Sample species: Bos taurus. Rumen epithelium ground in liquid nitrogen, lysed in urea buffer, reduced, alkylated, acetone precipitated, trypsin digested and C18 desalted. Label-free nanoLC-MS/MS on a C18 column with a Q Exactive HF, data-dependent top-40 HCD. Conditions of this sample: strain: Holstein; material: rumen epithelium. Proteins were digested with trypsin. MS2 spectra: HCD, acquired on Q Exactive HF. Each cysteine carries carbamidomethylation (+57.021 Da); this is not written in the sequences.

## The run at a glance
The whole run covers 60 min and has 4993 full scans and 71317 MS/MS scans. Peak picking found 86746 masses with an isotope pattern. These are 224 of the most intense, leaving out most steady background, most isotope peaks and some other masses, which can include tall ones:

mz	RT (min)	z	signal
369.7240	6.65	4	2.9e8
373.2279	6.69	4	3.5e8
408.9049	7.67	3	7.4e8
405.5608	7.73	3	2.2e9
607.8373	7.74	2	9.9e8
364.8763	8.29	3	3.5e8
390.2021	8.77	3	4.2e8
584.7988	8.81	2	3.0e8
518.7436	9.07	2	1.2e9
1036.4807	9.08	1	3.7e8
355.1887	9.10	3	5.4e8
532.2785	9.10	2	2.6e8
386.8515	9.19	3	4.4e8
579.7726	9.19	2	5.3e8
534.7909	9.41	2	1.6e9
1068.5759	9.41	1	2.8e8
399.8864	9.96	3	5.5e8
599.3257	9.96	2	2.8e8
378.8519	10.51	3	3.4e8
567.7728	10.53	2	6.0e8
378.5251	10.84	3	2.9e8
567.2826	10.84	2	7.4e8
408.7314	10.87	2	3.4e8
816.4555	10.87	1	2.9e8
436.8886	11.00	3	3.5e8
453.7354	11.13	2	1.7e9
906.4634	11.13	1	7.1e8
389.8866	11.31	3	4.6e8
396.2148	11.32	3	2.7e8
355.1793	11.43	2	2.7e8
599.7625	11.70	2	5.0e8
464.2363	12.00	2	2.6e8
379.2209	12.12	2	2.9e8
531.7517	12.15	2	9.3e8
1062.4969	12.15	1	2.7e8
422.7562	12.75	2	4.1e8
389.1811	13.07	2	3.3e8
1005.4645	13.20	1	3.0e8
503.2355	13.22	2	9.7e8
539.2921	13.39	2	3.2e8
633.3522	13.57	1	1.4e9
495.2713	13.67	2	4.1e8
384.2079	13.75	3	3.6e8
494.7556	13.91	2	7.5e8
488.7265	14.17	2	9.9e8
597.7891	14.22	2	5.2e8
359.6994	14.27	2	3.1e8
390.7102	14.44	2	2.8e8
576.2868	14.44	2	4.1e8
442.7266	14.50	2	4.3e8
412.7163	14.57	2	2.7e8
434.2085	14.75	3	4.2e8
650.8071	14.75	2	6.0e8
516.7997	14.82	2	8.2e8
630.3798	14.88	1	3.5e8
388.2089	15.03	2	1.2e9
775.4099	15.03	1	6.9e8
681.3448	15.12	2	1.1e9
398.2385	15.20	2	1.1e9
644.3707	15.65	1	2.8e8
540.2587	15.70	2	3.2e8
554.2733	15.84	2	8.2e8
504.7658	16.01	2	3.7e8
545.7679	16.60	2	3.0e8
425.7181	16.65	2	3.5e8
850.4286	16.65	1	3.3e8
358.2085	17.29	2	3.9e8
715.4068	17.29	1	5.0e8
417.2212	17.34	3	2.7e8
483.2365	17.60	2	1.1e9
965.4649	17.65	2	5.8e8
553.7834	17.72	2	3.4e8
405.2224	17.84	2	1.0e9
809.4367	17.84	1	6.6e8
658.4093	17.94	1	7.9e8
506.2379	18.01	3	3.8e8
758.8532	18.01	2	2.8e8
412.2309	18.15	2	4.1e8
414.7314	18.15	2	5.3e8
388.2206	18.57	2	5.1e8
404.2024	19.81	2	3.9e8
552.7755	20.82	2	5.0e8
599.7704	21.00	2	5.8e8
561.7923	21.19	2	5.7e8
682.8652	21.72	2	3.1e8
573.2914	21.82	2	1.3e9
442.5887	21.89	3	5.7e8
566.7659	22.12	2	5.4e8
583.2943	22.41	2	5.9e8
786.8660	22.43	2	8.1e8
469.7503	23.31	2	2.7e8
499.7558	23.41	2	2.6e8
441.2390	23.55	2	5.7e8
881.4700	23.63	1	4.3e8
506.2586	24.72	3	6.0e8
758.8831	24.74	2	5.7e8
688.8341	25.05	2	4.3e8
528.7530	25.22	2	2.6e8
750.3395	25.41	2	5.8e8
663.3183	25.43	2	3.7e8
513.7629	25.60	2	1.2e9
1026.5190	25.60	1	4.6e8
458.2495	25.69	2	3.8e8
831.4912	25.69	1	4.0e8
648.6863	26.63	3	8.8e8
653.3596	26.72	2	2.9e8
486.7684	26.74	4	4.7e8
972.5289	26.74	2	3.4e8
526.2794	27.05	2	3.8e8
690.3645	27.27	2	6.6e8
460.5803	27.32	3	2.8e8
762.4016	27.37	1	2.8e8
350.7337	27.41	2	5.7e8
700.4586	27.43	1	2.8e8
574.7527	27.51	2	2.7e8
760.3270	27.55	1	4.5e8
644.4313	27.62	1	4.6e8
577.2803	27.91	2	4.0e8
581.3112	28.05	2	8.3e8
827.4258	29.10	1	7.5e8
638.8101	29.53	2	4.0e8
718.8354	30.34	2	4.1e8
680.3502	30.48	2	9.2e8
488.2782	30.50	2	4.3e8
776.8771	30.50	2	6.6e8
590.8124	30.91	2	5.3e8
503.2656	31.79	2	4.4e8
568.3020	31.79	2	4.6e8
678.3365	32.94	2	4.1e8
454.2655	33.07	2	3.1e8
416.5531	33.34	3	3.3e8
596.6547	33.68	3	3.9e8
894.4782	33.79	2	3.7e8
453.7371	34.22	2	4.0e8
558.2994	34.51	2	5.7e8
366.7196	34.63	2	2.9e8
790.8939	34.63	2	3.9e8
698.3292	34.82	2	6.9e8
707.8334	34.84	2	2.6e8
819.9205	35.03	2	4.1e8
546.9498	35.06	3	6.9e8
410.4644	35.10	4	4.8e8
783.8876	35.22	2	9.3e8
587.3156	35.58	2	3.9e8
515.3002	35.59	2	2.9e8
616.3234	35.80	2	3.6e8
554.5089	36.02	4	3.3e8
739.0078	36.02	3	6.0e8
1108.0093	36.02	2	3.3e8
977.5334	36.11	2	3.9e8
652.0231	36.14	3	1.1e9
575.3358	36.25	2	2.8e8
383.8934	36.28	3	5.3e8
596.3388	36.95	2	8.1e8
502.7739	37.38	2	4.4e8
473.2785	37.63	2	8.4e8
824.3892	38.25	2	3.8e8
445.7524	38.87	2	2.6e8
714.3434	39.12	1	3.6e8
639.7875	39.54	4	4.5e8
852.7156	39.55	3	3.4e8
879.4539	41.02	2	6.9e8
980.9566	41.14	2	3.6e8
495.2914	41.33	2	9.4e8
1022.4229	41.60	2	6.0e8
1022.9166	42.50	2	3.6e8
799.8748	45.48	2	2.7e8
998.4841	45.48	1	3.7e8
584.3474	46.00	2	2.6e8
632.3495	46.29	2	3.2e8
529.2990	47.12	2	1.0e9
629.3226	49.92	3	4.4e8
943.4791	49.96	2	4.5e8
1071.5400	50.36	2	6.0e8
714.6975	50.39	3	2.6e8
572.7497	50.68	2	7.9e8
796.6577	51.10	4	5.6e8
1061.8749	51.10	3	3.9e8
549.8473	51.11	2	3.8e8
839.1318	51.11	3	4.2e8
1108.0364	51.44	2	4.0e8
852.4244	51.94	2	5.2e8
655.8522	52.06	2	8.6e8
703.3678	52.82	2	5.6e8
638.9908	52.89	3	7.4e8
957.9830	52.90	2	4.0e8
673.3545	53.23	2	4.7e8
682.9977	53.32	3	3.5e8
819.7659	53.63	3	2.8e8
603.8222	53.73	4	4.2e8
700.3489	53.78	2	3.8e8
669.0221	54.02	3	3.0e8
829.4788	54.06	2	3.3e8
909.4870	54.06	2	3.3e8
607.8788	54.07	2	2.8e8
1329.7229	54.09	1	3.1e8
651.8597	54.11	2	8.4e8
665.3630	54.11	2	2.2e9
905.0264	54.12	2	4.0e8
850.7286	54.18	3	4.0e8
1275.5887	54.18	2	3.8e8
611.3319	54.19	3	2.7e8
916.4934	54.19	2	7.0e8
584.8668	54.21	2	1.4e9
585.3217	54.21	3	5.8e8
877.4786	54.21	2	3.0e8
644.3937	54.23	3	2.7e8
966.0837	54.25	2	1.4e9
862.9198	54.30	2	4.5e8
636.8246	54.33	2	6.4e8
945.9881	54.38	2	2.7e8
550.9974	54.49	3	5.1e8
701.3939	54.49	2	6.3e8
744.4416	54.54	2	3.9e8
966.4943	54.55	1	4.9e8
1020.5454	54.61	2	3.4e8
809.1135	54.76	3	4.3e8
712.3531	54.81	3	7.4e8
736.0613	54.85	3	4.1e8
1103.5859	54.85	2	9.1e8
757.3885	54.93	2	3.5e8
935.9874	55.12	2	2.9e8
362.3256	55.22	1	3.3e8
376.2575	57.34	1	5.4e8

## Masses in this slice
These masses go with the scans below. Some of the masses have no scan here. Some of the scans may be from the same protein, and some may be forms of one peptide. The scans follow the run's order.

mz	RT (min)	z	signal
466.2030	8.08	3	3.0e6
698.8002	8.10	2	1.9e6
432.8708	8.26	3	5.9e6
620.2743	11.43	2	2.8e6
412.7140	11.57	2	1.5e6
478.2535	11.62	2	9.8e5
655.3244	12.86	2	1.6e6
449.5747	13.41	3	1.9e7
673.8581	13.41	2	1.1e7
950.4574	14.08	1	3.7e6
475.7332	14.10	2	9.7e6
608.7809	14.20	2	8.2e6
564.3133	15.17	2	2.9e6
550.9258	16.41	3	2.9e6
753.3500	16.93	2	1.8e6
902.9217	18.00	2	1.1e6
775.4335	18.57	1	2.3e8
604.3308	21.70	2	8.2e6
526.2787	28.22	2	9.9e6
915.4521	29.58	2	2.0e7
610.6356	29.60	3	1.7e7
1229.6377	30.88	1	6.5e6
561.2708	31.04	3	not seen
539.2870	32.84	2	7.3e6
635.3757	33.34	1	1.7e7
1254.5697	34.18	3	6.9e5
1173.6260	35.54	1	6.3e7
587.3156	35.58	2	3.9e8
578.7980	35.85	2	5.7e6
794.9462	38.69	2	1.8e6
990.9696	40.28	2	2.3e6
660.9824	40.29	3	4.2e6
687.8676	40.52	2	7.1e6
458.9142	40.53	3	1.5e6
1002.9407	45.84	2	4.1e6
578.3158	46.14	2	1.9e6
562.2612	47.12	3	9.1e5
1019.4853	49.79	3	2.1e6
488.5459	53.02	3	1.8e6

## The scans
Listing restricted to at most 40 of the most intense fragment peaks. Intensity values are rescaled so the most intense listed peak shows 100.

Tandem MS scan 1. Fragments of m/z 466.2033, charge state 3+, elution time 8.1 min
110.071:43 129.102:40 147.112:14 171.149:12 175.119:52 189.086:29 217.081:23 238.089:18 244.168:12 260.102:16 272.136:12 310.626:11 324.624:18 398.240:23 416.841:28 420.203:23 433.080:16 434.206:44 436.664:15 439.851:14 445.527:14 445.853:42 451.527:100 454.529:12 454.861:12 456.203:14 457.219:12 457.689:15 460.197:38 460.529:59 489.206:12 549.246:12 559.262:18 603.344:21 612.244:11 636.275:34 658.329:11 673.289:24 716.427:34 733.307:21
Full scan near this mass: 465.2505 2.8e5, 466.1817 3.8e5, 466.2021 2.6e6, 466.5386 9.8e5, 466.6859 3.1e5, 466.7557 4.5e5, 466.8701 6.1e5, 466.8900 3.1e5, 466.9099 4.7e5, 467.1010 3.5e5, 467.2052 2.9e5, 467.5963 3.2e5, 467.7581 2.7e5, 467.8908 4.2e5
Ranking:
1) NTKHEISEMNR with a calcium ion in place of two protons (+37.947 Da); the site is not settled	90%
Peaks accounted for:
110.071 43 imm H
129.102 40 ?
147.112 14 ?
171.149 12 ?
175.119 52 y(1)
189.086 29 ?
217.081 23 ?
238.089 18 ?
244.168 12 ?
260.102 16 ?
272.136 12 y(2)-NH3
310.626 11 ?
324.624 18 b(5)(2+)
398.240 23 ?
416.841 28 ?
420.203 23 y(3)
433.080 16 ?
434.206 44 ?
436.664 15 ?
439.851 14 ?
445.527 14 ?
445.853 42 ?
451.527 100 ?
454.529 12 ?
454.861 12 ?
456.203 14 ?
457.219 12 ?
457.689 15 ?
460.197 38 prec-H2O(3+)
460.529 59 prec-NH3(3+)
489.206 12 b(8)(2+)
549.246 12 y(4)
559.262 18 ?
603.344 21 ?
612.244 11 ?
636.275 34 y(5)
658.329 11 ?
673.289 24 ?
716.427 34 ?
733.307 21 ?

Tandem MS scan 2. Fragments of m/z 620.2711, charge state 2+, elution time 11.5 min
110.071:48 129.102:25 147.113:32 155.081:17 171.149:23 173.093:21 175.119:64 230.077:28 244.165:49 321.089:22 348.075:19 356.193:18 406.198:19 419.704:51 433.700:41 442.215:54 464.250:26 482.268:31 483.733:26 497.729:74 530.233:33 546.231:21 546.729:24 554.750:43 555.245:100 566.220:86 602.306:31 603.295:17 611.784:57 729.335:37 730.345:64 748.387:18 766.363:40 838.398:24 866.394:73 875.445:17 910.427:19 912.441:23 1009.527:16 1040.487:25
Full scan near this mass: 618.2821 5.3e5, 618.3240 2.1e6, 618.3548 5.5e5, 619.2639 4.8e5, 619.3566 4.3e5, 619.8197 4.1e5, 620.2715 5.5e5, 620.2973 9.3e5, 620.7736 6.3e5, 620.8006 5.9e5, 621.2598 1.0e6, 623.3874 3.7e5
Ranking:
1) EAEGSPTEYEK	90%
Peaks accounted for:
110.071 48 ?
129.102 25 y(1)-H2O
147.113 32 y(1)
155.081 17 ?
171.149 23 ?
173.093 21 a(2)
175.119 64 ?
230.077 28 ?
244.165 49 ?
321.089 22 ?
348.075 19 ?
356.193 18 ?
406.198 19 ?
419.704 51 ?
433.700 41 ?
442.215 54 ?
464.250 26 ?
482.268 31 ?
483.733 26 ?
497.729 74 ?
530.233 33 ?
546.231 21 ?
546.729 24 ?
554.750 43 ?
555.245 100 ?
566.220 86 ?
602.306 31 ?
603.295 17 ?
611.784 57 ?
729.335 37 ?
730.345 64 ?
748.387 18 ?
766.363 40 y(6)
838.398 24 ?
866.394 73 ?
875.445 17 ?
910.427 19 y(8)
912.441 23 ?
1009.527 16 ?
1040.487 25 ?

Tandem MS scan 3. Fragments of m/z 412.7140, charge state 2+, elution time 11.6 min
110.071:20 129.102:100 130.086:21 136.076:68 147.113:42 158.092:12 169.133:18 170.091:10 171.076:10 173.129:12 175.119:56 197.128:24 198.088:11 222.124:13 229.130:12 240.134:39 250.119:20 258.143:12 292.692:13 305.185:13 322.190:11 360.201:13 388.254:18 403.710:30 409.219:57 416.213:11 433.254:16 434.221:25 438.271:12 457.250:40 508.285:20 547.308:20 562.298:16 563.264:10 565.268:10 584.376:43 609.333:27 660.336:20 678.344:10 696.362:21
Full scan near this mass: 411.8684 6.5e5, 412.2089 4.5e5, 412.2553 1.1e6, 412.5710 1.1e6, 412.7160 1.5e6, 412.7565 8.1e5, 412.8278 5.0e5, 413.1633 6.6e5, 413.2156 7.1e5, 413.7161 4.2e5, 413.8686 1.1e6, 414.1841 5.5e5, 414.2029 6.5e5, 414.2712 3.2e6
Ranking:
1) QSTVSFR	99%
Peaks accounted for:
110.071 20 ?
129.102 100 ?
130.086 21 ?
136.076 68 ?
147.113 42 ?
158.092 12 y(1)-NH3
169.133 18 ?
170.091 10 ?
171.076 10 ?
173.129 12 ?
175.119 56 y(1)
197.128 24 ?
198.088 11 b(2)-H2O
222.124 13 ?
229.130 12 ?
240.134 39 ?
250.119 20 ?
258.143 12 ?
292.692 13 ?
305.185 13 ?
322.190 11 y(2)
360.201 13 ?
388.254 18 ?
403.710 30 prec-H2O(2+)
409.219 57 y(3)
416.213 11 b(4)
433.254 16 ?
434.221 25 ?
438.271 12 ?
457.250 40 ?
508.285 20 y(4)
547.308 20 ?
562.298 16 ?
563.264 10 ?
565.268 10 ?
584.376 43 ?
609.333 27 y(5)
660.336 20 ?
678.344 10 y(6)-H2O
696.362 21 y(6)

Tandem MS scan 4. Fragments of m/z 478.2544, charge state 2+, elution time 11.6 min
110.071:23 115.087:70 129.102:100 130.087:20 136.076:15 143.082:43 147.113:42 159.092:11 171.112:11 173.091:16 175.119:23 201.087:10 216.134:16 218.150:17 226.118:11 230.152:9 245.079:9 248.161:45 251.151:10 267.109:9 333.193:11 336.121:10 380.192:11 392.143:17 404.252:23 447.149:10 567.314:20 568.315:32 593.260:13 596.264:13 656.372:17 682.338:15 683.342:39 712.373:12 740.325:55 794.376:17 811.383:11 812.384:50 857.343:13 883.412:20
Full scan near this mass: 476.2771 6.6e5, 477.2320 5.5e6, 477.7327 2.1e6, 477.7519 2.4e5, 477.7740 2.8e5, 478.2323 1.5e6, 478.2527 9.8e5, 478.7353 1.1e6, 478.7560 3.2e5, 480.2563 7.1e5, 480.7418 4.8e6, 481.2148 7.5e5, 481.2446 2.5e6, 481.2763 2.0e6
Ranking:
1) DKEHLWK	95%
Peaks accounted for:
110.071 23 imm H
115.087 70 ?
129.102 100 y(1)-H2O
130.087 20 y(1)-NH3
136.076 15 ?
143.082 43 ?
147.113 42 y(1)
159.092 11 imm W
171.112 11 ?
173.091 16 ?
175.119 23 ?
201.087 10 ?
216.134 16 a(2)
218.150 17 ?
226.118 11 b(2)-H2O
230.152 9 ?
245.079 9 ?
248.161 45 ?
251.151 10 ?
267.109 9 ?
333.193 11 y(2)
336.121 10 ?
380.192 11 ?
392.143 17 ?
404.252 23 ?
447.149 10 ?
567.314 20 ?
568.315 32 ?
593.260 13 ?
596.264 13 ?
656.372 17 ?
682.338 15 ?
683.342 39 ?
712.373 12 y(5)
740.325 55 ?
794.376 17 ?
811.383 11 ?
812.384 50 ?
857.343 13 ?
883.412 20 ?
Further peaks fit a co-eluting peptide: AAEDYGVTK (2+, m/z 477.23): b(2) 143.082, y(2) 248.161, y(4) 404.252, y(5) 567.314, y(6) 682.338, y(7) 811.383

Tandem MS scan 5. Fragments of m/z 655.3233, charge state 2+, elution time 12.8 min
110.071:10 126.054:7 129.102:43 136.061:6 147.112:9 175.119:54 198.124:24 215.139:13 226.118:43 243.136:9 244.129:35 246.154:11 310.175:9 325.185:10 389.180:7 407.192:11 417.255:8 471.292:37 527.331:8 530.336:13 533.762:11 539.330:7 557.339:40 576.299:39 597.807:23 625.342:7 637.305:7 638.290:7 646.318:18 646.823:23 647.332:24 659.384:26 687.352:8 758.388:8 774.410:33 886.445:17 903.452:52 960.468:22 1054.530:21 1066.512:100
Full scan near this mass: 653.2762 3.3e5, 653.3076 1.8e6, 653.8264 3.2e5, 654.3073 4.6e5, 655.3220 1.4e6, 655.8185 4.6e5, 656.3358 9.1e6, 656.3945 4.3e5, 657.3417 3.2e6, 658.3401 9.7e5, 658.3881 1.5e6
Ranking:
1) N(deam)KYEDEINKR	99%
Peaks accounted for:
110.071 10 ?
126.054 7 ?
129.102 43 ?
136.061 6 ?
147.112 9 ?
175.119 54 y(1)
198.124 24 ?
215.139 13 ?
226.118 43 b(2)-H2O
243.136 9 ?
244.129 35 b(2)
246.154 11 ?
310.175 9 ?
325.185 10 ?
389.180 7 b(3)-H2O
407.192 11 b(3)
417.255 8 y(3)
471.292 37 ?
527.331 8 ?
530.336 13 y(4)
533.762 11 y(8)(2+)
539.330 7 ?
557.339 40 ?
576.299 39 ?
597.807 23 y(9)(2+)
625.342 7 ?
637.305 7 ?
638.290 7 ?
646.318 18 prec-H2O(2+)
646.823 23 prec-H2O(2+) 13C
647.332 24 ?
659.384 26 y(5)
687.352 8 ?
758.388 8 ?
774.410 33 y(6)
886.445 17 ?
903.452 52 y(7)
960.468 22 ?
1054.530 21 ?
1066.512 100 y(8)

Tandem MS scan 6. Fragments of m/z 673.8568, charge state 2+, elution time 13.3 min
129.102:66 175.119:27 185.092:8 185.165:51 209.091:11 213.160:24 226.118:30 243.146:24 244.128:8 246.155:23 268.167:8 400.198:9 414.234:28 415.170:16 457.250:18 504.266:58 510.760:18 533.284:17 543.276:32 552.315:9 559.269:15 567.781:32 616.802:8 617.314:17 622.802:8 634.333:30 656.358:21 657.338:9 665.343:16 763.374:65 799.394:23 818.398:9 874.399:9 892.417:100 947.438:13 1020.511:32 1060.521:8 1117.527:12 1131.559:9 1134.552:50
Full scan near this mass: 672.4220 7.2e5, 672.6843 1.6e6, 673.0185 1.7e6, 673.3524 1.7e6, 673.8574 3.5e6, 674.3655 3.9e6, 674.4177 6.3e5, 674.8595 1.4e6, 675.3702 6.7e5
Ranking:
1) LVNKEETGVAMR	99%
Peaks accounted for:
129.102 66 ?
175.119 27 y(1)
185.092 8 ?
185.165 51 a(2)
209.091 11 ?
213.160 24 b(2)
226.118 30 ?
243.146 24 internal NK
244.128 8 ?
246.155 23 ?
268.167 8 ?
400.198 9 ?
414.234 28 ?
415.170 16 ?
457.250 18 ?
504.266 58 ?
510.760 18 y(9)(2+)
533.284 17 y(5)
543.276 32 ?
552.315 9 ?
559.269 15 y(10)-NH3(2+)
567.781 32 y(10)(2+)
616.802 8 ?
617.314 17 y(11)(2+)
622.802 8 ?
634.333 30 y(6)
656.358 21 ?
657.338 9 ?
665.343 16 prec-NH3(2+)
763.374 65 y(7)
799.394 23 ?
818.398 9 ?
874.399 9 y(8)-H2O
892.417 100 y(8)
947.438 13 ?
1020.511 32 y(9)
1060.521 8 ?
1117.527 12 y(10)-NH3
1131.559 9 ?
1134.552 50 y(10)

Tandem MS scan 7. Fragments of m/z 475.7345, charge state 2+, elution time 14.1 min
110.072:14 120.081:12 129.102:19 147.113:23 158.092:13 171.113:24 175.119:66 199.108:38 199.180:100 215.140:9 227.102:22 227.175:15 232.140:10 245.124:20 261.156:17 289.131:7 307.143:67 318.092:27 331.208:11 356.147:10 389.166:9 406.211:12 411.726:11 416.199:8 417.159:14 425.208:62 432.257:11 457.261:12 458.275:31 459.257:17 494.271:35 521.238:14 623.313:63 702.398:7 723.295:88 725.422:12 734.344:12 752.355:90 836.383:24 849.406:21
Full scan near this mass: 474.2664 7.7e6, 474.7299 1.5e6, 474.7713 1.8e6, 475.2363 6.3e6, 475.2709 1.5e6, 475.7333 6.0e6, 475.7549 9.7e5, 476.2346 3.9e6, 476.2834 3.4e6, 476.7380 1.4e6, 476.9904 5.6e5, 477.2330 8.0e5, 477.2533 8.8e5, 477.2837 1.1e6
Ranking:
1) TPEEYVGR	99%
Peaks accounted for:
110.072 14 ?
120.081 12 ?
129.102 19 ?
147.113 23 ?
158.092 13 y(1)-NH3
171.113 24 a(2)
175.119 66 y(1)
199.108 38 b(2)
199.180 100 ?
215.140 9 ?
227.102 22 internal PE
227.175 15 ?
232.140 10 y(2)
245.124 20 ?
261.156 17 ?
289.131 7 ?
307.143 67 ?
318.092 27 ?
331.208 11 y(3)
356.147 10 internal PEE
389.166 9 ?
406.211 12 ?
411.726 11 ?
416.199 8 y(7)-H2O(2+)
417.159 14 ?
425.208 62 y(7)(2+)
432.257 11 ?
457.261 12 ?
458.275 31 ?
459.257 17 ?
494.271 35 y(4)
521.238 14 ?
623.313 63 y(5)
702.398 7 ?
723.295 88 ?
725.422 12 ?
734.344 12 y(6)-H2O
752.355 90 y(6)
836.383 24 ?
849.406 21 y(7)

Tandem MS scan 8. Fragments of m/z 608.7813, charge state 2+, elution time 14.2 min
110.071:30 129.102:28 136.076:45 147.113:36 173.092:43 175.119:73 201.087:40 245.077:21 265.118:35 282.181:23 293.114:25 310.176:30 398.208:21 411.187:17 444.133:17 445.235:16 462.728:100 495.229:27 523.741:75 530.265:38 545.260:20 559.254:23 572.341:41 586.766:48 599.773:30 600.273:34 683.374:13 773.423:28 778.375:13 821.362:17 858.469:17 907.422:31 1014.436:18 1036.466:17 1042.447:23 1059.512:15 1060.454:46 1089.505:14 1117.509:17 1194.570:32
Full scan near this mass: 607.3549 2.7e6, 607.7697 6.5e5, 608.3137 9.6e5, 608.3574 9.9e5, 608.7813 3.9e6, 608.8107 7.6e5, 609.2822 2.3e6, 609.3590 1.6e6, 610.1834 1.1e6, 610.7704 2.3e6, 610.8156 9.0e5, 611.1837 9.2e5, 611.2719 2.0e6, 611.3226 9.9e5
Ranking: not identified

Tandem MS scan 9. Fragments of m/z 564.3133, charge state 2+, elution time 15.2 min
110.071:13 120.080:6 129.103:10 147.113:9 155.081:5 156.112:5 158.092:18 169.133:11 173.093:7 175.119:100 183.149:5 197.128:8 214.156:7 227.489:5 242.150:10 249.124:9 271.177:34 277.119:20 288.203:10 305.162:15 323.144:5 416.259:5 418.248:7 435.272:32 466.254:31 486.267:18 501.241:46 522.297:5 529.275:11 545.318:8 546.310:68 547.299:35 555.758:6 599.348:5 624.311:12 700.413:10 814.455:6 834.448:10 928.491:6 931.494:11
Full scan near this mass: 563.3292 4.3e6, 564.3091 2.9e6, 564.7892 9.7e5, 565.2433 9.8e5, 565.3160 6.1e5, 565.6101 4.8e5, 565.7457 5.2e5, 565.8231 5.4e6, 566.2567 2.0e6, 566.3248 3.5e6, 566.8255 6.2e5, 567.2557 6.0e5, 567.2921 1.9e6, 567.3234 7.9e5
Ranking:
1) PVPPLPEHGGK	70%
2) other	30%
Peaks accounted for:
110.071 13 imm H
120.080 6 ?
129.103 10 y(1)-H2O
147.113 9 y(1)
155.081 5 ?
156.112 5 ?
158.092 18 ?
169.133 11 a(2)
173.093 7 ?
175.119 100 ?
183.149 5 ?
197.128 8 b(2)
214.156 7 ?
227.489 5 ?
242.150 10 ?
249.124 9 ?
271.177 34 ?
277.119 20 ?
288.203 10 ?
305.162 15 ?
323.144 5 ?
416.259 5 ?
418.248 7 ?
435.272 32 ?
466.254 31 y(9)(2+)
486.267 18 ?
501.241 46 ?
522.297 5 ?
529.275 11 ?
545.318 8 ?
546.310 68 ?
547.299 35 ?
555.758 6 ?
599.348 5 ?
624.311 12 y(6)
700.413 10 ?
814.455 6 ?
834.448 10 y(8)
928.491 6 ?
931.494 11 y(9)

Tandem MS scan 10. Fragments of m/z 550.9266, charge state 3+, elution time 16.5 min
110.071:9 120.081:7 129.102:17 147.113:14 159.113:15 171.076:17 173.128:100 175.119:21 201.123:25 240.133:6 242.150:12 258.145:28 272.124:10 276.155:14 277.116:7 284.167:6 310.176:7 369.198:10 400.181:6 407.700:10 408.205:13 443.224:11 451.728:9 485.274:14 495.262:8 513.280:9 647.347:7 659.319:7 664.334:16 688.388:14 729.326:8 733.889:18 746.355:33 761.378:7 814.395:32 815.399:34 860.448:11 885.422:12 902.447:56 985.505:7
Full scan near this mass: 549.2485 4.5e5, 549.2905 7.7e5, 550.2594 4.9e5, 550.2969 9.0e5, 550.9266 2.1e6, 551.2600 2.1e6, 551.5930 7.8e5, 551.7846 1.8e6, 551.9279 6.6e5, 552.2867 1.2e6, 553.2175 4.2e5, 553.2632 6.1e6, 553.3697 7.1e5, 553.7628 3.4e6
Ranking:
1) EPNPEAPAAAPEQSSR	40%
2) EEAASEVEAASVAMEK	20%
3) other	40%
Different peptides fit this precursor.
Peaks accounted for, taking the likeliest candidate:
110.071 9 ?
120.081 7 ?
129.102 17 ?
147.113 14 ?
159.113 15 ?
171.076 17 ?
173.128 100 ?
175.119 21 y(1)
201.123 25 ?
240.133 6 ?
242.150 12 ?
258.145 28 ?
272.124 10 ?
276.155 14 ?
277.116 7 ?
284.167 6 ?
310.176 7 ?
369.198 10 ?
400.181 6 ?
407.700 10 ?
408.205 13 ?
443.224 11 ?
451.728 9 ?
485.274 14 ?
495.262 8 ?
513.280 9 ?
647.347 7 ?
659.319 7 ?
664.334 16 ?
688.388 14 ?
729.326 8 ?
733.889 18 ?
746.355 33 ?
761.378 7 y(15)(2+)
814.395 32 ?
815.399 34 ?
860.448 11 ?
885.422 12 ?
902.447 56 ?
985.505 7 ?

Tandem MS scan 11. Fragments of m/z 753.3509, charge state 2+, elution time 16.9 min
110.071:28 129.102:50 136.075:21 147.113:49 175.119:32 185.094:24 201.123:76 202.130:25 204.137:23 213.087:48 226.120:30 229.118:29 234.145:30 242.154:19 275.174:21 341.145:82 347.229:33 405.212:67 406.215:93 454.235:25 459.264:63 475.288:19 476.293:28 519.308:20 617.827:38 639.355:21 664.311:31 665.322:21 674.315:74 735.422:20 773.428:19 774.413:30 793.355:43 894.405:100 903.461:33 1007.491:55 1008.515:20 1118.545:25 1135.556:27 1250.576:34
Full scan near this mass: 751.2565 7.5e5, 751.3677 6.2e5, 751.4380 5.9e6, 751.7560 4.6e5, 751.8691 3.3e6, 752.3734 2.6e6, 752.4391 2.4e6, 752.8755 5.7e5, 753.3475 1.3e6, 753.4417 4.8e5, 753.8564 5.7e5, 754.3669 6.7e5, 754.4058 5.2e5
Ranking:
1) SAPDQLTETTEEGK	99%
Peaks accounted for:
110.071 28 ?
129.102 50 y(1)-H2O
136.075 21 ?
147.113 49 y(1)
175.119 32 ?
185.094 24 ?
201.123 76 ?
202.130 25 ?
204.137 23 y(2)
213.087 48 ?
226.120 30 ?
229.118 29 ?
234.145 30 ?
242.154 19 ?
275.174 21 ?
341.145 82 internal PDQ
347.229 33 ?
405.212 67 ?
406.215 93 ?
454.235 25 ?
459.264 63 ?
475.288 19 ?
476.293 28 ?
519.308 20 ?
617.827 38 ?
639.355 21 ?
664.311 31 y(6)
665.322 21 y(12)-H2O(2+)
674.315 74 y(12)(2+)
735.422 20 ?
773.428 19 ?
774.413 30 ?
793.355 43 y(7)
894.405 100 y(8)
903.461 33 ?
1007.491 55 y(9)
1008.515 20 ?
1118.545 25 ?
1135.556 27 y(10)
1250.576 34 y(11)

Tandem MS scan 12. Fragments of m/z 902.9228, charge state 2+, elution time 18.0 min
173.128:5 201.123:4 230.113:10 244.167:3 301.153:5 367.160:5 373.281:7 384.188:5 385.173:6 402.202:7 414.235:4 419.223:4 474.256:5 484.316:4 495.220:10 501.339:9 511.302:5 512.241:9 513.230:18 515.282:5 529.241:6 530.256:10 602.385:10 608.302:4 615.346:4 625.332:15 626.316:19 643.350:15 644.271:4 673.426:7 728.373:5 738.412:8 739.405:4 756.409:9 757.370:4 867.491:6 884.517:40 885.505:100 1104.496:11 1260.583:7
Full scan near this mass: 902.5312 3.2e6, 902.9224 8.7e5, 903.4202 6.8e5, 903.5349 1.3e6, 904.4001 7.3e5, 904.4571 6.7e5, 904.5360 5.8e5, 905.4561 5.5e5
Ranking:
1) SITDQGVSDSSPYHSPK	90%
Peaks accounted for:
173.128 5 a(2)
201.123 4 b(2)
230.113 10 ?
244.167 3 y(2)
301.153 5 ?
367.160 5 ?
373.281 7 ?
384.188 5 ?
385.173 6 ?
402.202 7 ?
414.235 4 ?
419.223 4 ?
474.256 5 ?
484.316 4 ?
495.220 10 ?
501.339 9 ?
511.302 5 ?
512.241 9 ?
513.230 18 ?
515.282 5 ?
529.241 6 ?
530.256 10 ?
602.385 10 ?
608.302 4 ?
615.346 4 ?
625.332 15 ?
626.316 19 ?
643.350 15 ?
644.271 4 ?
673.426 7 ?
728.373 5 y(6)
738.412 8 ?
739.405 4 ?
756.409 9 ?
757.370 4 ?
867.491 6 ?
884.517 40 ?
885.505 100 ?
1104.496 11 y(10)
1260.583 7 y(12)

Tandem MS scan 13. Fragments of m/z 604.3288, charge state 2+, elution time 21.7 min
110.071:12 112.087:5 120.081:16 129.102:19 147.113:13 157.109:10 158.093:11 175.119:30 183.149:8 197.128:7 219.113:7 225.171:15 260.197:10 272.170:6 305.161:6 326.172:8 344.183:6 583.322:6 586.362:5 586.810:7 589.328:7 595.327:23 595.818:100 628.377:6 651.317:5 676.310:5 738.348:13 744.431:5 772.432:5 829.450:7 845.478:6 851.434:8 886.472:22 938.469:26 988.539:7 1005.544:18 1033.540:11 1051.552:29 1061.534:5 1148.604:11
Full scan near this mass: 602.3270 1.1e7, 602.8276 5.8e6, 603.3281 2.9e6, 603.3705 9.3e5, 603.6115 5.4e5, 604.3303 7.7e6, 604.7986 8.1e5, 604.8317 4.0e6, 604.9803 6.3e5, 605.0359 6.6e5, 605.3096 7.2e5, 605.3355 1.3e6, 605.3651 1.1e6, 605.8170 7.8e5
Ranking:
1) RISISASGGGFR	99%
Peaks accounted for:
110.071 12 ?
112.087 5 imm R-NH3
120.081 16 imm F
129.102 19 ?
147.113 13 ?
157.109 10 y(1)-H2O
158.093 11 y(1)-NH3
175.119 30 y(1)
183.149 8 ?
197.128 7 ?
219.113 7 ?
225.171 15 ?
260.197 10 ?
272.170 6 ?
305.161 6 y(2)-NH3
326.172 8 ?
344.183 6 ?
583.322 6 ?
586.362 5 ?
586.810 7 ?
589.328 7 ?
595.327 23 prec-H2O(2+)
595.818 100 prec-NH3(2+)
628.377 6 b(6)
651.317 5 y(7)
676.310 5 ?
738.348 13 y(8)
744.431 5 a(8)
772.432 5 b(8)
829.450 7 b(9)
845.478 6 ?
851.434 8 y(9)
886.472 22 b(10)
938.469 26 y(10)
988.539 7 ?
1005.544 18 a(11)
1033.540 11 b(11)
1051.552 29 y(11)
1061.534 5 ?
1148.604 11 ?

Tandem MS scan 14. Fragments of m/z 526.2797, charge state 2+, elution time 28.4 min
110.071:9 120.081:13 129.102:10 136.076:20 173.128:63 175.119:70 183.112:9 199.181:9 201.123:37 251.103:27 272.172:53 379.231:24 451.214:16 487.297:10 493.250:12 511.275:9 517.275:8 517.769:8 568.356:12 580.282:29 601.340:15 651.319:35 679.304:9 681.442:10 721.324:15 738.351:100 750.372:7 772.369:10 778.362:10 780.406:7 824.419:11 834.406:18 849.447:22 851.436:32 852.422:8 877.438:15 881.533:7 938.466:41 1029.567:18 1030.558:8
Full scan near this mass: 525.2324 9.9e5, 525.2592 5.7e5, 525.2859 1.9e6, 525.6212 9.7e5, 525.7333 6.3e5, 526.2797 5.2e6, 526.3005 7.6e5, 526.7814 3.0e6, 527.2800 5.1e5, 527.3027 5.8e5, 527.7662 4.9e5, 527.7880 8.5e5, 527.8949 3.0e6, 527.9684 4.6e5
Relative to scan 13, this peptide measures about 156.10 Da lighter. Shared peaks include that scan's y(1), y(7), y(8), y(9) and y(10). Moved by the same mass: that scan's b(11) to 877.438 (b(10) here).
Ranking:
1) ISISASGGGFR	99%
Peaks accounted for:
110.071 9 ?
120.081 13 imm F
129.102 10 ?
136.076 20 ?
173.128 63 a(2)
175.119 70 y(1)
183.112 9 b(2)-H2O
199.181 9 ?
201.123 37 b(2)
251.103 27 ?
272.172 53 ?
379.231 24 ?
451.214 16 ?
487.297 10 ?
493.250 12 y(5)
511.275 9 ?
517.275 8 prec-H2O(2+)
517.769 8 prec-NH3(2+)
568.356 12 ?
580.282 29 y(6)
601.340 15 ?
651.319 35 y(7)
679.304 9 ?
681.442 10 ?
721.324 15 y(8)-NH3
738.351 100 y(8)
750.372 7 ?
772.369 10 ?
778.362 10 ?
780.406 7 ?
824.419 11 ?
834.406 18 y(9)-NH3
849.447 22 a(10)
851.436 32 y(9)
852.422 8 ?
877.438 15 b(10)
881.533 7 ?
938.466 41 y(10)
1029.567 18 ?
1030.558 8 ?

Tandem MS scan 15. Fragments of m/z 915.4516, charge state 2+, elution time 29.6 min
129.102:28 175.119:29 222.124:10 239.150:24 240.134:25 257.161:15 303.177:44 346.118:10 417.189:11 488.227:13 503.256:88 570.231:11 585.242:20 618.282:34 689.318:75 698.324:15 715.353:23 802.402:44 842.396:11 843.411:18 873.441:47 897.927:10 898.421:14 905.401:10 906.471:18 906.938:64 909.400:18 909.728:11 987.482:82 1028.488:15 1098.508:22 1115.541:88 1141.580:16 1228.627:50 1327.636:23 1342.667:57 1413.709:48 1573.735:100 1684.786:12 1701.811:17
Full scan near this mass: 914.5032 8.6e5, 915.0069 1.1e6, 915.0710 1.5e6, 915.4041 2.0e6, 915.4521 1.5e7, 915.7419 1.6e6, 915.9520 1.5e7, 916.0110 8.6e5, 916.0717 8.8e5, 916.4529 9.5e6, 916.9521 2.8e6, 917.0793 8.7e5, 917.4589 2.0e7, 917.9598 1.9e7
Ranking:
1) KQCANLQNAIADAEQR	99%
Peaks accounted for:
129.102 28 ?
175.119 29 y(1)
222.124 10 ?
239.150 24 b(2)-H2O
240.134 25 b(2)-NH3
257.161 15 b(2)
303.177 44 y(2)
346.118 10 internal CAN
417.189 11 b(3)
488.227 13 b(4)
503.256 88 y(4)
570.231 11 ?
585.242 20 b(5)-NH3
618.282 34 y(5)
689.318 75 y(6)
698.324 15 b(6)-NH3
715.353 23 b(6)
802.402 44 y(7)
842.396 11 y(15)-H2O(2+)
843.411 18 b(7)
873.441 47 y(8)
897.927 10 ?
898.421 14 ?
905.401 10 ?
906.471 18 ?
906.938 64 prec-NH3(2+)
909.400 18 ?
909.728 11 ?
987.482 82 y(9)
1028.488 15 b(9)
1098.508 22 y(10)-NH3
1115.541 88 y(10)
1141.580 16 b(10)
1228.627 50 y(11)
1327.636 23 b(12)
1342.667 57 y(12)
1413.709 48 y(13)
1573.735 100 y(14)
1684.786 12 ?
1701.811 17 ?

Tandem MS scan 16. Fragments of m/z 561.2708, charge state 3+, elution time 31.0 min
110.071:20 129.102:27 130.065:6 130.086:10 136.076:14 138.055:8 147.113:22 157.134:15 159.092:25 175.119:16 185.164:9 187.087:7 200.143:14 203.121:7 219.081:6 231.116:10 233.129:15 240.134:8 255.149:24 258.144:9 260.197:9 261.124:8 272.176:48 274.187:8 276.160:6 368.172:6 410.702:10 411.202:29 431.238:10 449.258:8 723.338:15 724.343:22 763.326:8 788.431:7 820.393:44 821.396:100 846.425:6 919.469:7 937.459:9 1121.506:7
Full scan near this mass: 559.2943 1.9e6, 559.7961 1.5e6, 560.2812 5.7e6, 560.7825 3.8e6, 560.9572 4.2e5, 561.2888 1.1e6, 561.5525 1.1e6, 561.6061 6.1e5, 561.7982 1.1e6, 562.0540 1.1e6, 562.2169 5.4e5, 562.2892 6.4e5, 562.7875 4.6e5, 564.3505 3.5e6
Ranking:
1) (pyro)-QKEQEHMINWVEK	99%
Peaks accounted for:
110.071 20 imm H
129.102 27 y(1)-H2O
130.065 6 ?
130.086 10 y(1)-NH3
136.076 14 ?
138.055 8 ?
147.113 22 y(1)
157.134 15 ?
159.092 25 imm W
175.119 16 ?
185.164 9 ?
187.087 7 ?
200.143 14 ?
203.121 7 ?
219.081 6 ?
231.116 10 ?
233.129 15 ?
240.134 8 b(2)
255.149 24 ?
258.144 9 y(2)-H2O
260.197 9 ?
261.124 8 ?
272.176 48 ?
274.187 8 ?
276.160 6 ?
368.172 6 ?
410.702 10 ?
411.202 29 ?
431.238 10 ?
449.258 8 ?
723.338 15 ?
724.343 22 ?
763.326 8 ?
788.431 7 y(6)
820.393 44 ?
821.396 100 ?
846.425 6 ?
919.469 7 y(7)
937.459 9 ?
1121.506 7 b(9)

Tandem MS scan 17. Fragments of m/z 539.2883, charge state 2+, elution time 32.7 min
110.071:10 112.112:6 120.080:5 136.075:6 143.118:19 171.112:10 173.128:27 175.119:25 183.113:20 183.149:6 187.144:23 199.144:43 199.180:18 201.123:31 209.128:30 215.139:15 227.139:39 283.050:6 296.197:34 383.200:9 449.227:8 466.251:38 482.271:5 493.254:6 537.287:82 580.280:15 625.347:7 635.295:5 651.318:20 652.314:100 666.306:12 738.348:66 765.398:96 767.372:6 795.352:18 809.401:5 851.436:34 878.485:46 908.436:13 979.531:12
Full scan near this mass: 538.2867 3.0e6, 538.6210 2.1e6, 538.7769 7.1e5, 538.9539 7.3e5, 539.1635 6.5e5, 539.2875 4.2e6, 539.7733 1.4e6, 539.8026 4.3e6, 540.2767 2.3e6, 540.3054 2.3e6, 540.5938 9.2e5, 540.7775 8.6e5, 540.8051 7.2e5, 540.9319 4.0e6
Relative to scan 14, this peptide measures about 26.02 Da heavier. The peaks in common include that scan's y(1), y(5), y(6), y(7), y(8) and y(9). Moved by the same mass: that scan's b(2) to 227.139.
Ranking:
1) (+26)-ISISASGGGFR	85%
2) other	15%
Peaks accounted for:
110.071 10 ?
112.112 6 a(1)
120.080 5 imm F
136.075 6 ?
143.118 19 ?
171.112 10 ?
173.128 27 ?
175.119 25 y(1)
183.113 20 ?
183.149 6 ?
187.144 23 ?
199.144 43 a(2)
199.180 18 ?
201.123 31 ?
209.128 30 b(2)-H2O
215.139 15 ?
227.139 39 b(2)
283.050 6 ?
296.197 34 ?
383.200 9 ?
449.227 8 ?
466.251 38 ?
482.271 5 ?
493.254 6 y(5)
537.287 82 ?
580.280 15 y(6)
625.347 7 ?
635.295 5 ?
651.318 20 y(7)
652.314 100 ?
666.306 12 ?
738.348 66 y(8)
765.398 96 ?
767.372 6 ?
795.352 18 ?
809.401 5 ?
851.436 34 y(9)
878.485 46 ?
908.436 13 ?
979.531 12 ?

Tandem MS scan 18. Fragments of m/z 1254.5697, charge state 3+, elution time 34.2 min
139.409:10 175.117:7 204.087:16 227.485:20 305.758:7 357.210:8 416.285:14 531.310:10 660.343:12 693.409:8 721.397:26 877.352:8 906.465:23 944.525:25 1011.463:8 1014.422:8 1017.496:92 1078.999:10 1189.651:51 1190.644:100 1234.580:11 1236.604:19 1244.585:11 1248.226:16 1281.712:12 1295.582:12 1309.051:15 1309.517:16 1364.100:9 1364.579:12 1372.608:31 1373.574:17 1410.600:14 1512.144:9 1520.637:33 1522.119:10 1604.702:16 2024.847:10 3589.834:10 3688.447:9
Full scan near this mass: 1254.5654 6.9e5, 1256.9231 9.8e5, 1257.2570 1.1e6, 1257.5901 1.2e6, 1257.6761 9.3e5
Ranking:
1) ALATLNHPNIVHYHNCWDGHDYDPEQSLNSSR at M+1	90%
Peaks accounted for:
139.409 10 ?
175.117 7 y(1)
204.087 16 ?
227.485 20 ?
305.758 7 ?
357.210 8 b(4)
416.285 14 ?
531.310 10 ?
660.343 12 ?
693.409 8 ?
721.397 26 b(7)
877.352 8 ?
906.465 23 ?
944.525 25 ?
1011.463 8 ?
1014.422 8 ?
1017.496 92 y(9)
1078.999 10 b(18)(2+)
1189.651 51 ?
1190.644 100 ?
1234.580 11 ?
1236.604 19 ?
1244.585 11 ?
1248.226 16 prec-H2O(3+)
1281.712 12 b(12)
1295.582 12 y(11)
1309.051 15 y(21)(2+)
1309.517 16 ?
1364.100 9 b(23)-NH3(2+)
1364.579 12 ?
1372.608 31 b(23)(2+)
1373.574 17 ?
1410.600 14 y(12)
1512.144 9 y(25)-NH3(2+)
1520.637 33 y(25)(2+)
1522.119 10 ?
1604.702 16 y(14)
2024.847 10 ?
3589.834 10 ?
3688.447 9 ?

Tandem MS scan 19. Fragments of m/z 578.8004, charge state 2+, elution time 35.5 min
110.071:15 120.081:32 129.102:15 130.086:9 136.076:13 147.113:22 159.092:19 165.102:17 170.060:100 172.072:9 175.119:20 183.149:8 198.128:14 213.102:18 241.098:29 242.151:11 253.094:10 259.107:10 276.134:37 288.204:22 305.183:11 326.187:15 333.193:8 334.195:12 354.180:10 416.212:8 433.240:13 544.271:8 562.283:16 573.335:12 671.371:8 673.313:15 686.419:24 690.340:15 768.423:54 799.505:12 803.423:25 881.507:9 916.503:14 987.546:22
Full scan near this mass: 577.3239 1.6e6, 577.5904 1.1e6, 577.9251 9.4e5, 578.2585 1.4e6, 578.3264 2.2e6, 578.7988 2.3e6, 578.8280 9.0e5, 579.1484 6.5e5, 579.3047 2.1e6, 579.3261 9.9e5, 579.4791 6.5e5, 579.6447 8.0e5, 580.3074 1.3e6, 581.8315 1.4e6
Ranking: unknown

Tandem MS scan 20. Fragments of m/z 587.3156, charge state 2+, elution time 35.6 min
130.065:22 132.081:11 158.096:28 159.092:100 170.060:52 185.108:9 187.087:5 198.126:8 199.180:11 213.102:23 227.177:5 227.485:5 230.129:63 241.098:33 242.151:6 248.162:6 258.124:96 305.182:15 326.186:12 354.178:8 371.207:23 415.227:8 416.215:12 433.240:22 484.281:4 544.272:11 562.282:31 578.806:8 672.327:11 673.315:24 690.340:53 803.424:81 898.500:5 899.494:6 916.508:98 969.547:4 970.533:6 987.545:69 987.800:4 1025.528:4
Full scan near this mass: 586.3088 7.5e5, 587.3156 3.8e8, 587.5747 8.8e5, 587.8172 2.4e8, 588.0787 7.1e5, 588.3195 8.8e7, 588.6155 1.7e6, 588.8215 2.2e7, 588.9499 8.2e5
Ranking:
1) WALLQEQGTK	99%
Peaks accounted for:
130.065 22 ?
132.081 11 ?
158.096 28 ?
159.092 100 imm W
170.060 52 ?
185.108 9 ?
187.087 5 ?
198.126 8 ?
199.180 11 internal LL-CO
213.102 23 ?
227.177 5 internal LL
227.485 5 ?
230.129 63 a(2)
241.098 33 ?
242.151 6 internal LQ
248.162 6 y(2)
258.124 96 b(2)
305.182 15 y(3)
326.186 12 ?
354.178 8 ?
371.207 23 b(3)
415.227 8 y(4)-H2O
416.215 12 y(4)-NH3
433.240 22 y(4)
484.281 4 ?
544.272 11 y(5)-H2O
562.282 31 y(5)
578.806 8 prec-NH3(2+)
672.327 11 y(6)-H2O
673.315 24 y(6)-NH3
690.340 53 y(6)
803.424 81 y(7)
898.500 5 y(8)-H2O
899.494 6 ?
916.508 98 y(8)
969.547 4 ?
970.533 6 ?
987.545 69 y(9)
987.800 4 ?
1025.528 4 ?

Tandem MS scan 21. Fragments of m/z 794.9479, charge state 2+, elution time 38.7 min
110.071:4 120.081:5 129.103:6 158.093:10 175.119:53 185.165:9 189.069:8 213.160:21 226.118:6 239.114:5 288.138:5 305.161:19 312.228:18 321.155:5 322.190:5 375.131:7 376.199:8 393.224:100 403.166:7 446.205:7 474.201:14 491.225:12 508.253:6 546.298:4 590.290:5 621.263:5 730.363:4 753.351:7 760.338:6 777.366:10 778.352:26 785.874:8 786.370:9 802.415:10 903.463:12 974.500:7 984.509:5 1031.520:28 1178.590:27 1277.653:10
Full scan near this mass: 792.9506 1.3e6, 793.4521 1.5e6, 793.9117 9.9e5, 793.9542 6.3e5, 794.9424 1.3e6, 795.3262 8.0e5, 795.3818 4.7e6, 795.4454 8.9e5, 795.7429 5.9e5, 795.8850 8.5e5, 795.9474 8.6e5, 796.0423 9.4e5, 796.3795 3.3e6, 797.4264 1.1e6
Ranking:
1) LVVVFGATGAQGGSVAR	99%
Peaks accounted for:
110.071 4 ?
120.081 5 imm F
129.103 6 ?
158.093 10 y(1)-NH3
175.119 53 y(1)
185.165 9 a(2)
189.069 8 ?
213.160 21 b(2)
226.118 6 ?
239.114 5 ?
288.138 5 ?
305.161 19 ?
312.228 18 b(3)
321.155 5 ?
322.190 5 ?
375.131 7 ?
376.199 8 ?
393.224 100 ?
403.166 7 ?
446.205 7 ?
474.201 14 ?
491.225 12 ?
508.253 6 ?
546.298 4 y(6)
590.290 5 ?
621.263 5 ?
730.363 4 ?
753.351 7 ?
760.338 6 ?
777.366 10 ?
778.352 26 ?
785.874 8 ?
786.370 9 ?
802.415 10 y(9)
903.463 12 y(10)
974.500 7 y(11)
984.509 5 ?
1031.520 28 y(12)
1178.590 27 y(13)
1277.653 10 y(14)

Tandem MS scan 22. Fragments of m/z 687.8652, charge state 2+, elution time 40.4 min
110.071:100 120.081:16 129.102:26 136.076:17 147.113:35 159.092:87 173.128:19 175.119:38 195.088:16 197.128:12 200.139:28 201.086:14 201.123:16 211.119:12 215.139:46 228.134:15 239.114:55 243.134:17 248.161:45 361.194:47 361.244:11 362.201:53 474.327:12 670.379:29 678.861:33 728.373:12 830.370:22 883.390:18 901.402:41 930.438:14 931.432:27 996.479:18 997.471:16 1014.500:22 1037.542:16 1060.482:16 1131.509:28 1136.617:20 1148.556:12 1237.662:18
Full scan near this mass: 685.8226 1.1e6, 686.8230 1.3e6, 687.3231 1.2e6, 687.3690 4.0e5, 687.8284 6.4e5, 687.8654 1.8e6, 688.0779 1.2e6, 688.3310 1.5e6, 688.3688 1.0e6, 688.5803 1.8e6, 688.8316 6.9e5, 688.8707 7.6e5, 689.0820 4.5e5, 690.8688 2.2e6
Ranking:
1) HTVEEYAALLTK	99%
Peaks accounted for:
110.071 100 imm H
120.081 16 ?
129.102 26 y(1)-H2O
136.076 17 imm Y
147.113 35 y(1)
159.092 87 ?
173.128 19 internal TV-CO
175.119 38 ?
195.088 16 ?
197.128 12 internal LT-H2O
200.139 28 ?
201.086 14 ?
201.123 16 internal TV
211.119 12 a(2)
215.139 46 internal LT
228.134 15 ?
239.114 55 b(2)
243.134 17 ?
248.161 45 y(2)
361.194 47 ?
361.244 11 y(3)
362.201 53 ?
474.327 12 y(4)
670.379 29 ?
678.861 33 prec-H2O(2+)
728.373 12 ?
830.370 22 b(7)
883.390 18 b(8)-H2O
901.402 41 b(8)
930.438 14 ?
931.432 27 ?
996.479 18 b(9)-H2O
997.471 16 ?
1014.500 22 b(9)
1037.542 16 y(9)
1060.482 16 ?
1131.509 28 ?
1136.617 20 y(10)
1148.556 12 ?
1237.662 18 y(11)

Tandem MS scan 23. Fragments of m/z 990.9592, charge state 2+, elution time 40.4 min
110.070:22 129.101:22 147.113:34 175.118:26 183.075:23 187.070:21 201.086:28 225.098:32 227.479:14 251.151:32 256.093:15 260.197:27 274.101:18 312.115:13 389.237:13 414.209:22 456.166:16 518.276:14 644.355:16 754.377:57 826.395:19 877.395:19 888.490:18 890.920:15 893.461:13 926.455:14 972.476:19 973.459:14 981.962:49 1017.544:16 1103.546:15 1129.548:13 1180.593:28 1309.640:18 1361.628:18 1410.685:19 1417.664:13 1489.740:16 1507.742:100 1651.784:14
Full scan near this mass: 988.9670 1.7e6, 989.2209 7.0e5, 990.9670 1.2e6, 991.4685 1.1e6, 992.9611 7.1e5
Against scan 2, this peptide measures about 741.38 Da heavier. The peaks in common include that scan's y(1). Moved by the same mass: that scan's y(6) to 1507.742 (y(12) here), y(8) to 1651.784 (y(14) here).
Ranking:
1) EAEGSPTEYEKEIEELK	90%
Peaks accounted for:
110.070 22 ?
129.101 22 y(1)-H2O
147.113 34 y(1)
175.118 26 ?
183.075 23 b(2)-H2O
187.070 21 internal EG
201.086 28 b(2)
225.098 32 ?
227.479 14 ?
251.151 32 ?
256.093 15 internal EGS-H2O
260.197 27 y(2)
274.101 18 internal EGS
312.115 13 b(3)-H2O
389.237 13 y(3)
414.209 22 ?
456.166 16 b(5)-H2O
518.276 14 y(4)
644.355 16 ?
754.377 57 y(12)(2+)
826.395 19 y(14)(2+)
877.395 19 ?
888.490 18 y(7)
890.920 15 y(15)(2+)
893.461 13 ?
926.455 14 y(16)(2+)
972.476 19 ?
973.459 14 ?
981.962 49 prec-H2O(2+)
1017.544 16 y(8)
1103.546 15 ?
1129.548 13 ?
1180.593 28 y(9)
1309.640 18 y(10)
1361.628 18 ?
1410.685 19 y(11)
1417.664 13 ?
1489.740 16 y(12)-H2O
1507.742 100 y(12)
1651.784 14 y(14)

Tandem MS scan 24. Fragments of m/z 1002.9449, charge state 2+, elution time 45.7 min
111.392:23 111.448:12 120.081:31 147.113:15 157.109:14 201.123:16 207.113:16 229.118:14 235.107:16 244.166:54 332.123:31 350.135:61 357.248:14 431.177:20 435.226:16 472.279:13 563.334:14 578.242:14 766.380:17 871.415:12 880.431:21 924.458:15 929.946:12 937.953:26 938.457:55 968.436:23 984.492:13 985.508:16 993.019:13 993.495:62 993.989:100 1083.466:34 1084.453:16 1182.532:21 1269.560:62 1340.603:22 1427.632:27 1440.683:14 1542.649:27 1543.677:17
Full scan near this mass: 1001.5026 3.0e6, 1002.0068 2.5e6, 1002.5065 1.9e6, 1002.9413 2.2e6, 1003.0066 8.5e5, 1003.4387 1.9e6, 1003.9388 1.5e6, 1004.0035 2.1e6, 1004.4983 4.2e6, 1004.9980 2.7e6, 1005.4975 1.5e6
Ranking:
1) FSDLDSASVDSDMYDLPK	99%
Peaks accounted for:
111.392 23 ?
111.448 12 ?
120.081 31 imm F
147.113 15 y(1)
157.109 14 ?
201.123 16 internal DL-CO
207.113 16 a(2)
229.118 14 internal DL
235.107 16 b(2)
244.166 54 y(2)
332.123 31 b(3)-H2O
350.135 61 b(3)
357.248 14 y(3)
431.177 20 internal SDLD
435.226 16 ?
472.279 13 y(4)
563.334 14 ?
578.242 14 b(5)
766.380 17 y(6)
871.415 12 ?
880.431 21 ?
924.458 15 ?
929.946 12 ?
937.953 26 ?
938.457 55 ?
968.436 23 y(8)
984.492 13 ?
985.508 16 ?
993.019 13 ?
993.495 62 ?
993.989 100 ?
1083.466 34 y(9)
1084.453 16 ?
1182.532 21 y(10)
1269.560 62 y(11)
1340.603 22 y(12)
1427.632 27 y(13)
1440.683 14 ?
1542.649 27 y(14)
1543.677 17 ?

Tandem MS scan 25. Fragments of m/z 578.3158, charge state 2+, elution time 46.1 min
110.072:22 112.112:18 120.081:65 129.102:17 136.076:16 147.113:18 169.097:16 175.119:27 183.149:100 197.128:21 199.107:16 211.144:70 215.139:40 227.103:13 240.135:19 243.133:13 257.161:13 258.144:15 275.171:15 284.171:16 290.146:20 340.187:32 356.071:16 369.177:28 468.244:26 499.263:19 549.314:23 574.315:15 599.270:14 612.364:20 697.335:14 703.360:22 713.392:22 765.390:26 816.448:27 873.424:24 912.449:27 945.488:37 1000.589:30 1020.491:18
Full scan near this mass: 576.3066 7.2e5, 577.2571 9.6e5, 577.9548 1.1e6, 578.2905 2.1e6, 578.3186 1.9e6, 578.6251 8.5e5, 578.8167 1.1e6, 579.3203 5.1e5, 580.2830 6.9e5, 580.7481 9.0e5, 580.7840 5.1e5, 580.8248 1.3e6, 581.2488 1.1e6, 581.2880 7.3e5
Ranking:
1) (+26)-LAELEDALQK	80%
2) other	20%
Peaks accounted for:
110.072 22 ?
112.112 18 a(1)
120.081 65 ?
129.102 17 y(1)-H2O
136.076 16 ?
147.113 18 y(1)
169.097 16 ?
175.119 27 ?
183.149 100 a(2)
197.128 21 ?
199.107 16 ?
211.144 70 b(2)
215.139 40 ?
227.103 13 ?
240.135 19 ?
243.133 13 ?
257.161 13 y(2)-H2O
258.144 15 y(2)-NH3
275.171 15 y(2)
284.171 16 ?
290.146 20 ?
340.187 32 b(3)
356.071 16 ?
369.177 28 ?
468.244 26 ?
499.263 19 ?
549.314 23 ?
574.315 15 y(5)
599.270 14 ?
612.364 20 ?
697.335 14 b(6)
703.360 22 y(6)
713.392 22 ?
765.390 26 ?
816.448 27 y(7)
873.424 24 ?
912.449 27 ?
945.488 37 y(8)
1000.589 30 ?
1020.491 18 ?

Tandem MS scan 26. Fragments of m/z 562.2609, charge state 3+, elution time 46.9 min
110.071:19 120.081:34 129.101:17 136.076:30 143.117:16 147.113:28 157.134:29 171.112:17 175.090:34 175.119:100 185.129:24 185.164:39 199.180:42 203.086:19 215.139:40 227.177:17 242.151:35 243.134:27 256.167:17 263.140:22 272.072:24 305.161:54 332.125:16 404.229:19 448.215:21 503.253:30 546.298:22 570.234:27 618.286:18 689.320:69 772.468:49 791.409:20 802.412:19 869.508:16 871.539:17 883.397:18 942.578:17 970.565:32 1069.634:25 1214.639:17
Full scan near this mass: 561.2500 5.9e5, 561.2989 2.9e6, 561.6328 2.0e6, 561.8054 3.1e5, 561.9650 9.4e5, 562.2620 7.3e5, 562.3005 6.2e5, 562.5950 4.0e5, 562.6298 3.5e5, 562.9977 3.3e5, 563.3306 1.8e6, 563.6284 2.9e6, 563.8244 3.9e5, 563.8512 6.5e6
Compared with scan 15, the neutral mass is about 145.13 Da lighter. Recurring here: that scan's y(1), y(4), y(5), y(6) and y(7). Shifted by that mass: scan 15's b(6) to 570.234 (b(5) here).
Ranking:
1) (pyro)-QCANLQNAIADAEQR	99%
Peaks accounted for:
110.071 19 ?
120.081 34 ?
129.101 17 ?
136.076 30 ?
143.117 16 ?
147.113 28 ?
157.134 29 ?
171.112 17 ?
175.090 34 ?
175.119 100 y(1)
185.129 24 ?
185.164 39 ?
199.180 42 ?
203.086 19 ?
215.139 40 ?
227.177 17 ?
242.151 35 ?
243.134 27 ?
256.167 17 internal AIA
263.140 22 ?
272.072 24 b(2)
305.161 54 ?
332.125 16 ?
404.229 19 ?
448.215 21 ?
503.253 30 y(4)
546.298 22 ?
570.234 27 b(5)
618.286 18 y(5)
689.320 69 y(6)
772.468 49 ?
791.409 20 ?
802.412 19 y(7)
869.508 16 ?
871.539 17 ?
883.397 18 ?
942.578 17 ?
970.565 32 ?
1069.634 25 ?
1214.639 17 ?

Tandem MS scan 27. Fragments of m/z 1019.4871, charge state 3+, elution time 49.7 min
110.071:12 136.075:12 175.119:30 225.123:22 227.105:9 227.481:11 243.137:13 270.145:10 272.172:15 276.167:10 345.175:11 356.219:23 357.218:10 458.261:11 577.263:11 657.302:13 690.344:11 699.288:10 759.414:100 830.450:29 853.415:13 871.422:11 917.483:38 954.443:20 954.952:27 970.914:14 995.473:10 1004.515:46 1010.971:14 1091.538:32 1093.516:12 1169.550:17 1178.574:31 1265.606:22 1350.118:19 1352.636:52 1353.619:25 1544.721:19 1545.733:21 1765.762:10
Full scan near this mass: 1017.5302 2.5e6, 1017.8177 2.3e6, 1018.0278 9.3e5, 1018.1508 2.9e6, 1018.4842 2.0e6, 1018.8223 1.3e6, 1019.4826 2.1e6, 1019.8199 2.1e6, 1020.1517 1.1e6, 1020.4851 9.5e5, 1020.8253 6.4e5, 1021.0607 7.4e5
Ranking:
1) SSLGLSYYPTSSSTSSVSSSSSSAPSWLTR	90%
Peaks accounted for:
110.071 12 ?
136.075 12 imm Y
175.119 30 y(1)
225.123 22 ?
227.105 9 ?
227.481 11 ?
243.137 13 ?
270.145 10 b(3)-H2O
272.172 15 ?
276.167 10 y(2)
345.175 11 b(4)
356.219 23 ?
357.218 10 ?
458.261 11 b(5)
577.263 11 ?
657.302 13 ?
690.344 11 b(7)-H2O
699.288 10 ?
759.414 100 y(6)
830.450 29 y(7)
853.415 13 b(8)-H2O
871.422 11 b(8)
917.483 38 y(8)
954.443 20 ?
954.952 27 ?
970.914 14 ?
995.473 10 ?
1004.515 46 y(9)
1010.971 14 ?
1091.538 32 y(10)
1093.516 12 y(22)(2+)
1169.550 17 ?
1178.574 31 y(11)
1265.606 22 y(12)
1350.118 19 ?
1352.636 52 y(13)
1353.619 25 ?
1544.721 19 ?
1545.733 21 ?
1765.762 10 ?

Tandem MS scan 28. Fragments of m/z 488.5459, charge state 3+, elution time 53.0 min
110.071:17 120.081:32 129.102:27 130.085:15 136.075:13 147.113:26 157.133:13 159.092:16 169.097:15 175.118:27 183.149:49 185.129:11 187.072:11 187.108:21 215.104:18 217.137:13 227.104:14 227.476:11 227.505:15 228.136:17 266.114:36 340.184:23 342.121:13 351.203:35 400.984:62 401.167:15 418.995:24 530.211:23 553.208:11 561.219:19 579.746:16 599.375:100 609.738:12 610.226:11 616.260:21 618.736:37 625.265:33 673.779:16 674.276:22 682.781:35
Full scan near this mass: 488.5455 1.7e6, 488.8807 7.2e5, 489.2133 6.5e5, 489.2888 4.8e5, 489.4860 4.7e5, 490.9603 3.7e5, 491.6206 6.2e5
Ranking: none found

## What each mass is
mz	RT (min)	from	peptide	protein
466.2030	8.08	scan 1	NTKHEISEMNR plus a calcium ion in place of two protons (+37.947 Da), site not determined	KRT5 (or a close relative)
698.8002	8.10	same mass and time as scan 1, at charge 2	NTKHEISEMNR plus a calcium ion in place of two protons (+37.947 Da), site not determined	KRT5 (or a close relative)
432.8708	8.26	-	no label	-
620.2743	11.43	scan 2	EAEGSPTEYEK	NASP
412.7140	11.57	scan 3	QSTVSFR	KRT5 (or a close relative)
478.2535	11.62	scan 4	DKEHLWK	POR
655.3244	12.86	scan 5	N(deam)KYEDEINKR	KRT5 (or a close relative)
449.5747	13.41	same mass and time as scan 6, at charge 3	LVNKEETGVAMR	TGM2
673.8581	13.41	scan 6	LVNKEETGVAMR	TGM2
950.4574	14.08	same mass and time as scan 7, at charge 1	TPEEYVGR	NMRAL1
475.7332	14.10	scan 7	TPEEYVGR	NMRAL1
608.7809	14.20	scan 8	no label	-
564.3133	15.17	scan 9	PVPPLPEHGGK (uncertain)	ATP5PB, if the peptide is right
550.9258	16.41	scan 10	EPNPEAPAAAPEQSSR (only a guess)	RO60, if the peptide is right
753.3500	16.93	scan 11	SAPDQLTETTEEGK	NASP
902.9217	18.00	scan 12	SITDQGVSDSSPYHSPK	PAX9
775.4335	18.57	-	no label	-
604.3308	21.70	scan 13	RISISASGGGFR	KRT5 (or a close relative)
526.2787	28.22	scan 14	ISISASGGGFR	KRT5 (or a close relative)
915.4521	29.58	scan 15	KQCANLQNAIADAEQR	KRT5 (or a close relative)
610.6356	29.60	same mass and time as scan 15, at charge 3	KQCANLQNAIADAEQR	KRT5 (or a close relative)
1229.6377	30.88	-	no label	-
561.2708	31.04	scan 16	(pyro)-QKEQEHMINWVEK	ATP5PB
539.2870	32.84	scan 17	(+26)-ISISASGGGFR	KRT5 (or a close relative)
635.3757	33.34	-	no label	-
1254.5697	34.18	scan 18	ALATLNHPNIVHYHNCWDGHDYDPEQSLNSSR at M+1	PKR
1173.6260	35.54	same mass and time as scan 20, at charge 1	WALLQEQGTK	KRT5 (or a close relative)
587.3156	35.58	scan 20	WALLQEQGTK	KRT5 (or a close relative)
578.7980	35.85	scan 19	no label	-
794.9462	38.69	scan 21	LVVVFGATGAQGGSVAR	NMRAL1
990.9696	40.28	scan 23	EAEGSPTEYEKEIEELK	NASP
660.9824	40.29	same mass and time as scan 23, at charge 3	EAEGSPTEYEKEIEELK	NASP
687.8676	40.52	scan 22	HTVEEYAALLTK	NMRAL1
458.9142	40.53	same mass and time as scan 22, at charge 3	HTVEEYAALLTK	NMRAL1
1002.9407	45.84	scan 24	FSDLDSASVDSDMYDLPK	EMD
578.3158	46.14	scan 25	(+26)-LAELEDALQK (uncertain)	KRT5 (or a close relative), if the peptide is right
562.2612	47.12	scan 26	(pyro)-QCANLQNAIADAEQR	KRT5 (or a close relative)
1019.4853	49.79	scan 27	SSLGLSYYPTSSSTSSVSSSSSSAPSWLTR	EMD
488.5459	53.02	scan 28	no label	-

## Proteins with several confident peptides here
- Scans 1, 3, 5, 13, 14, 15, 17, 20 and 26: 8 peptides of Keratin, type II cytoskeletal 5 (KRT5, Q5XQN5). These scans cover residues 4-10, 73-84, 201-210, 257-266, 382-392 and 406-421 of its 601 residues. Scan 25 may belong here too.
- Scans 2, 11 and 23: 3 peptides of Nuclear autoantigenic sperm protein (NASP, Q2T9P4). These scans cover residues 201-214 and 616-632 of its 777 residues.
- Scans 7, 21 and 22: 3 peptides of NmrA-like family domain-containing protein 1 (NMRAL1, Q0VCN1). These scans cover residues 6-22, 203-210 and 219-230 of its 299 residues.
- Scans 24 and 27: 2 peptides of EMD protein (EMD, Q3SX08). These scans cover residues 62-79 and 176-205 of its 261 residues.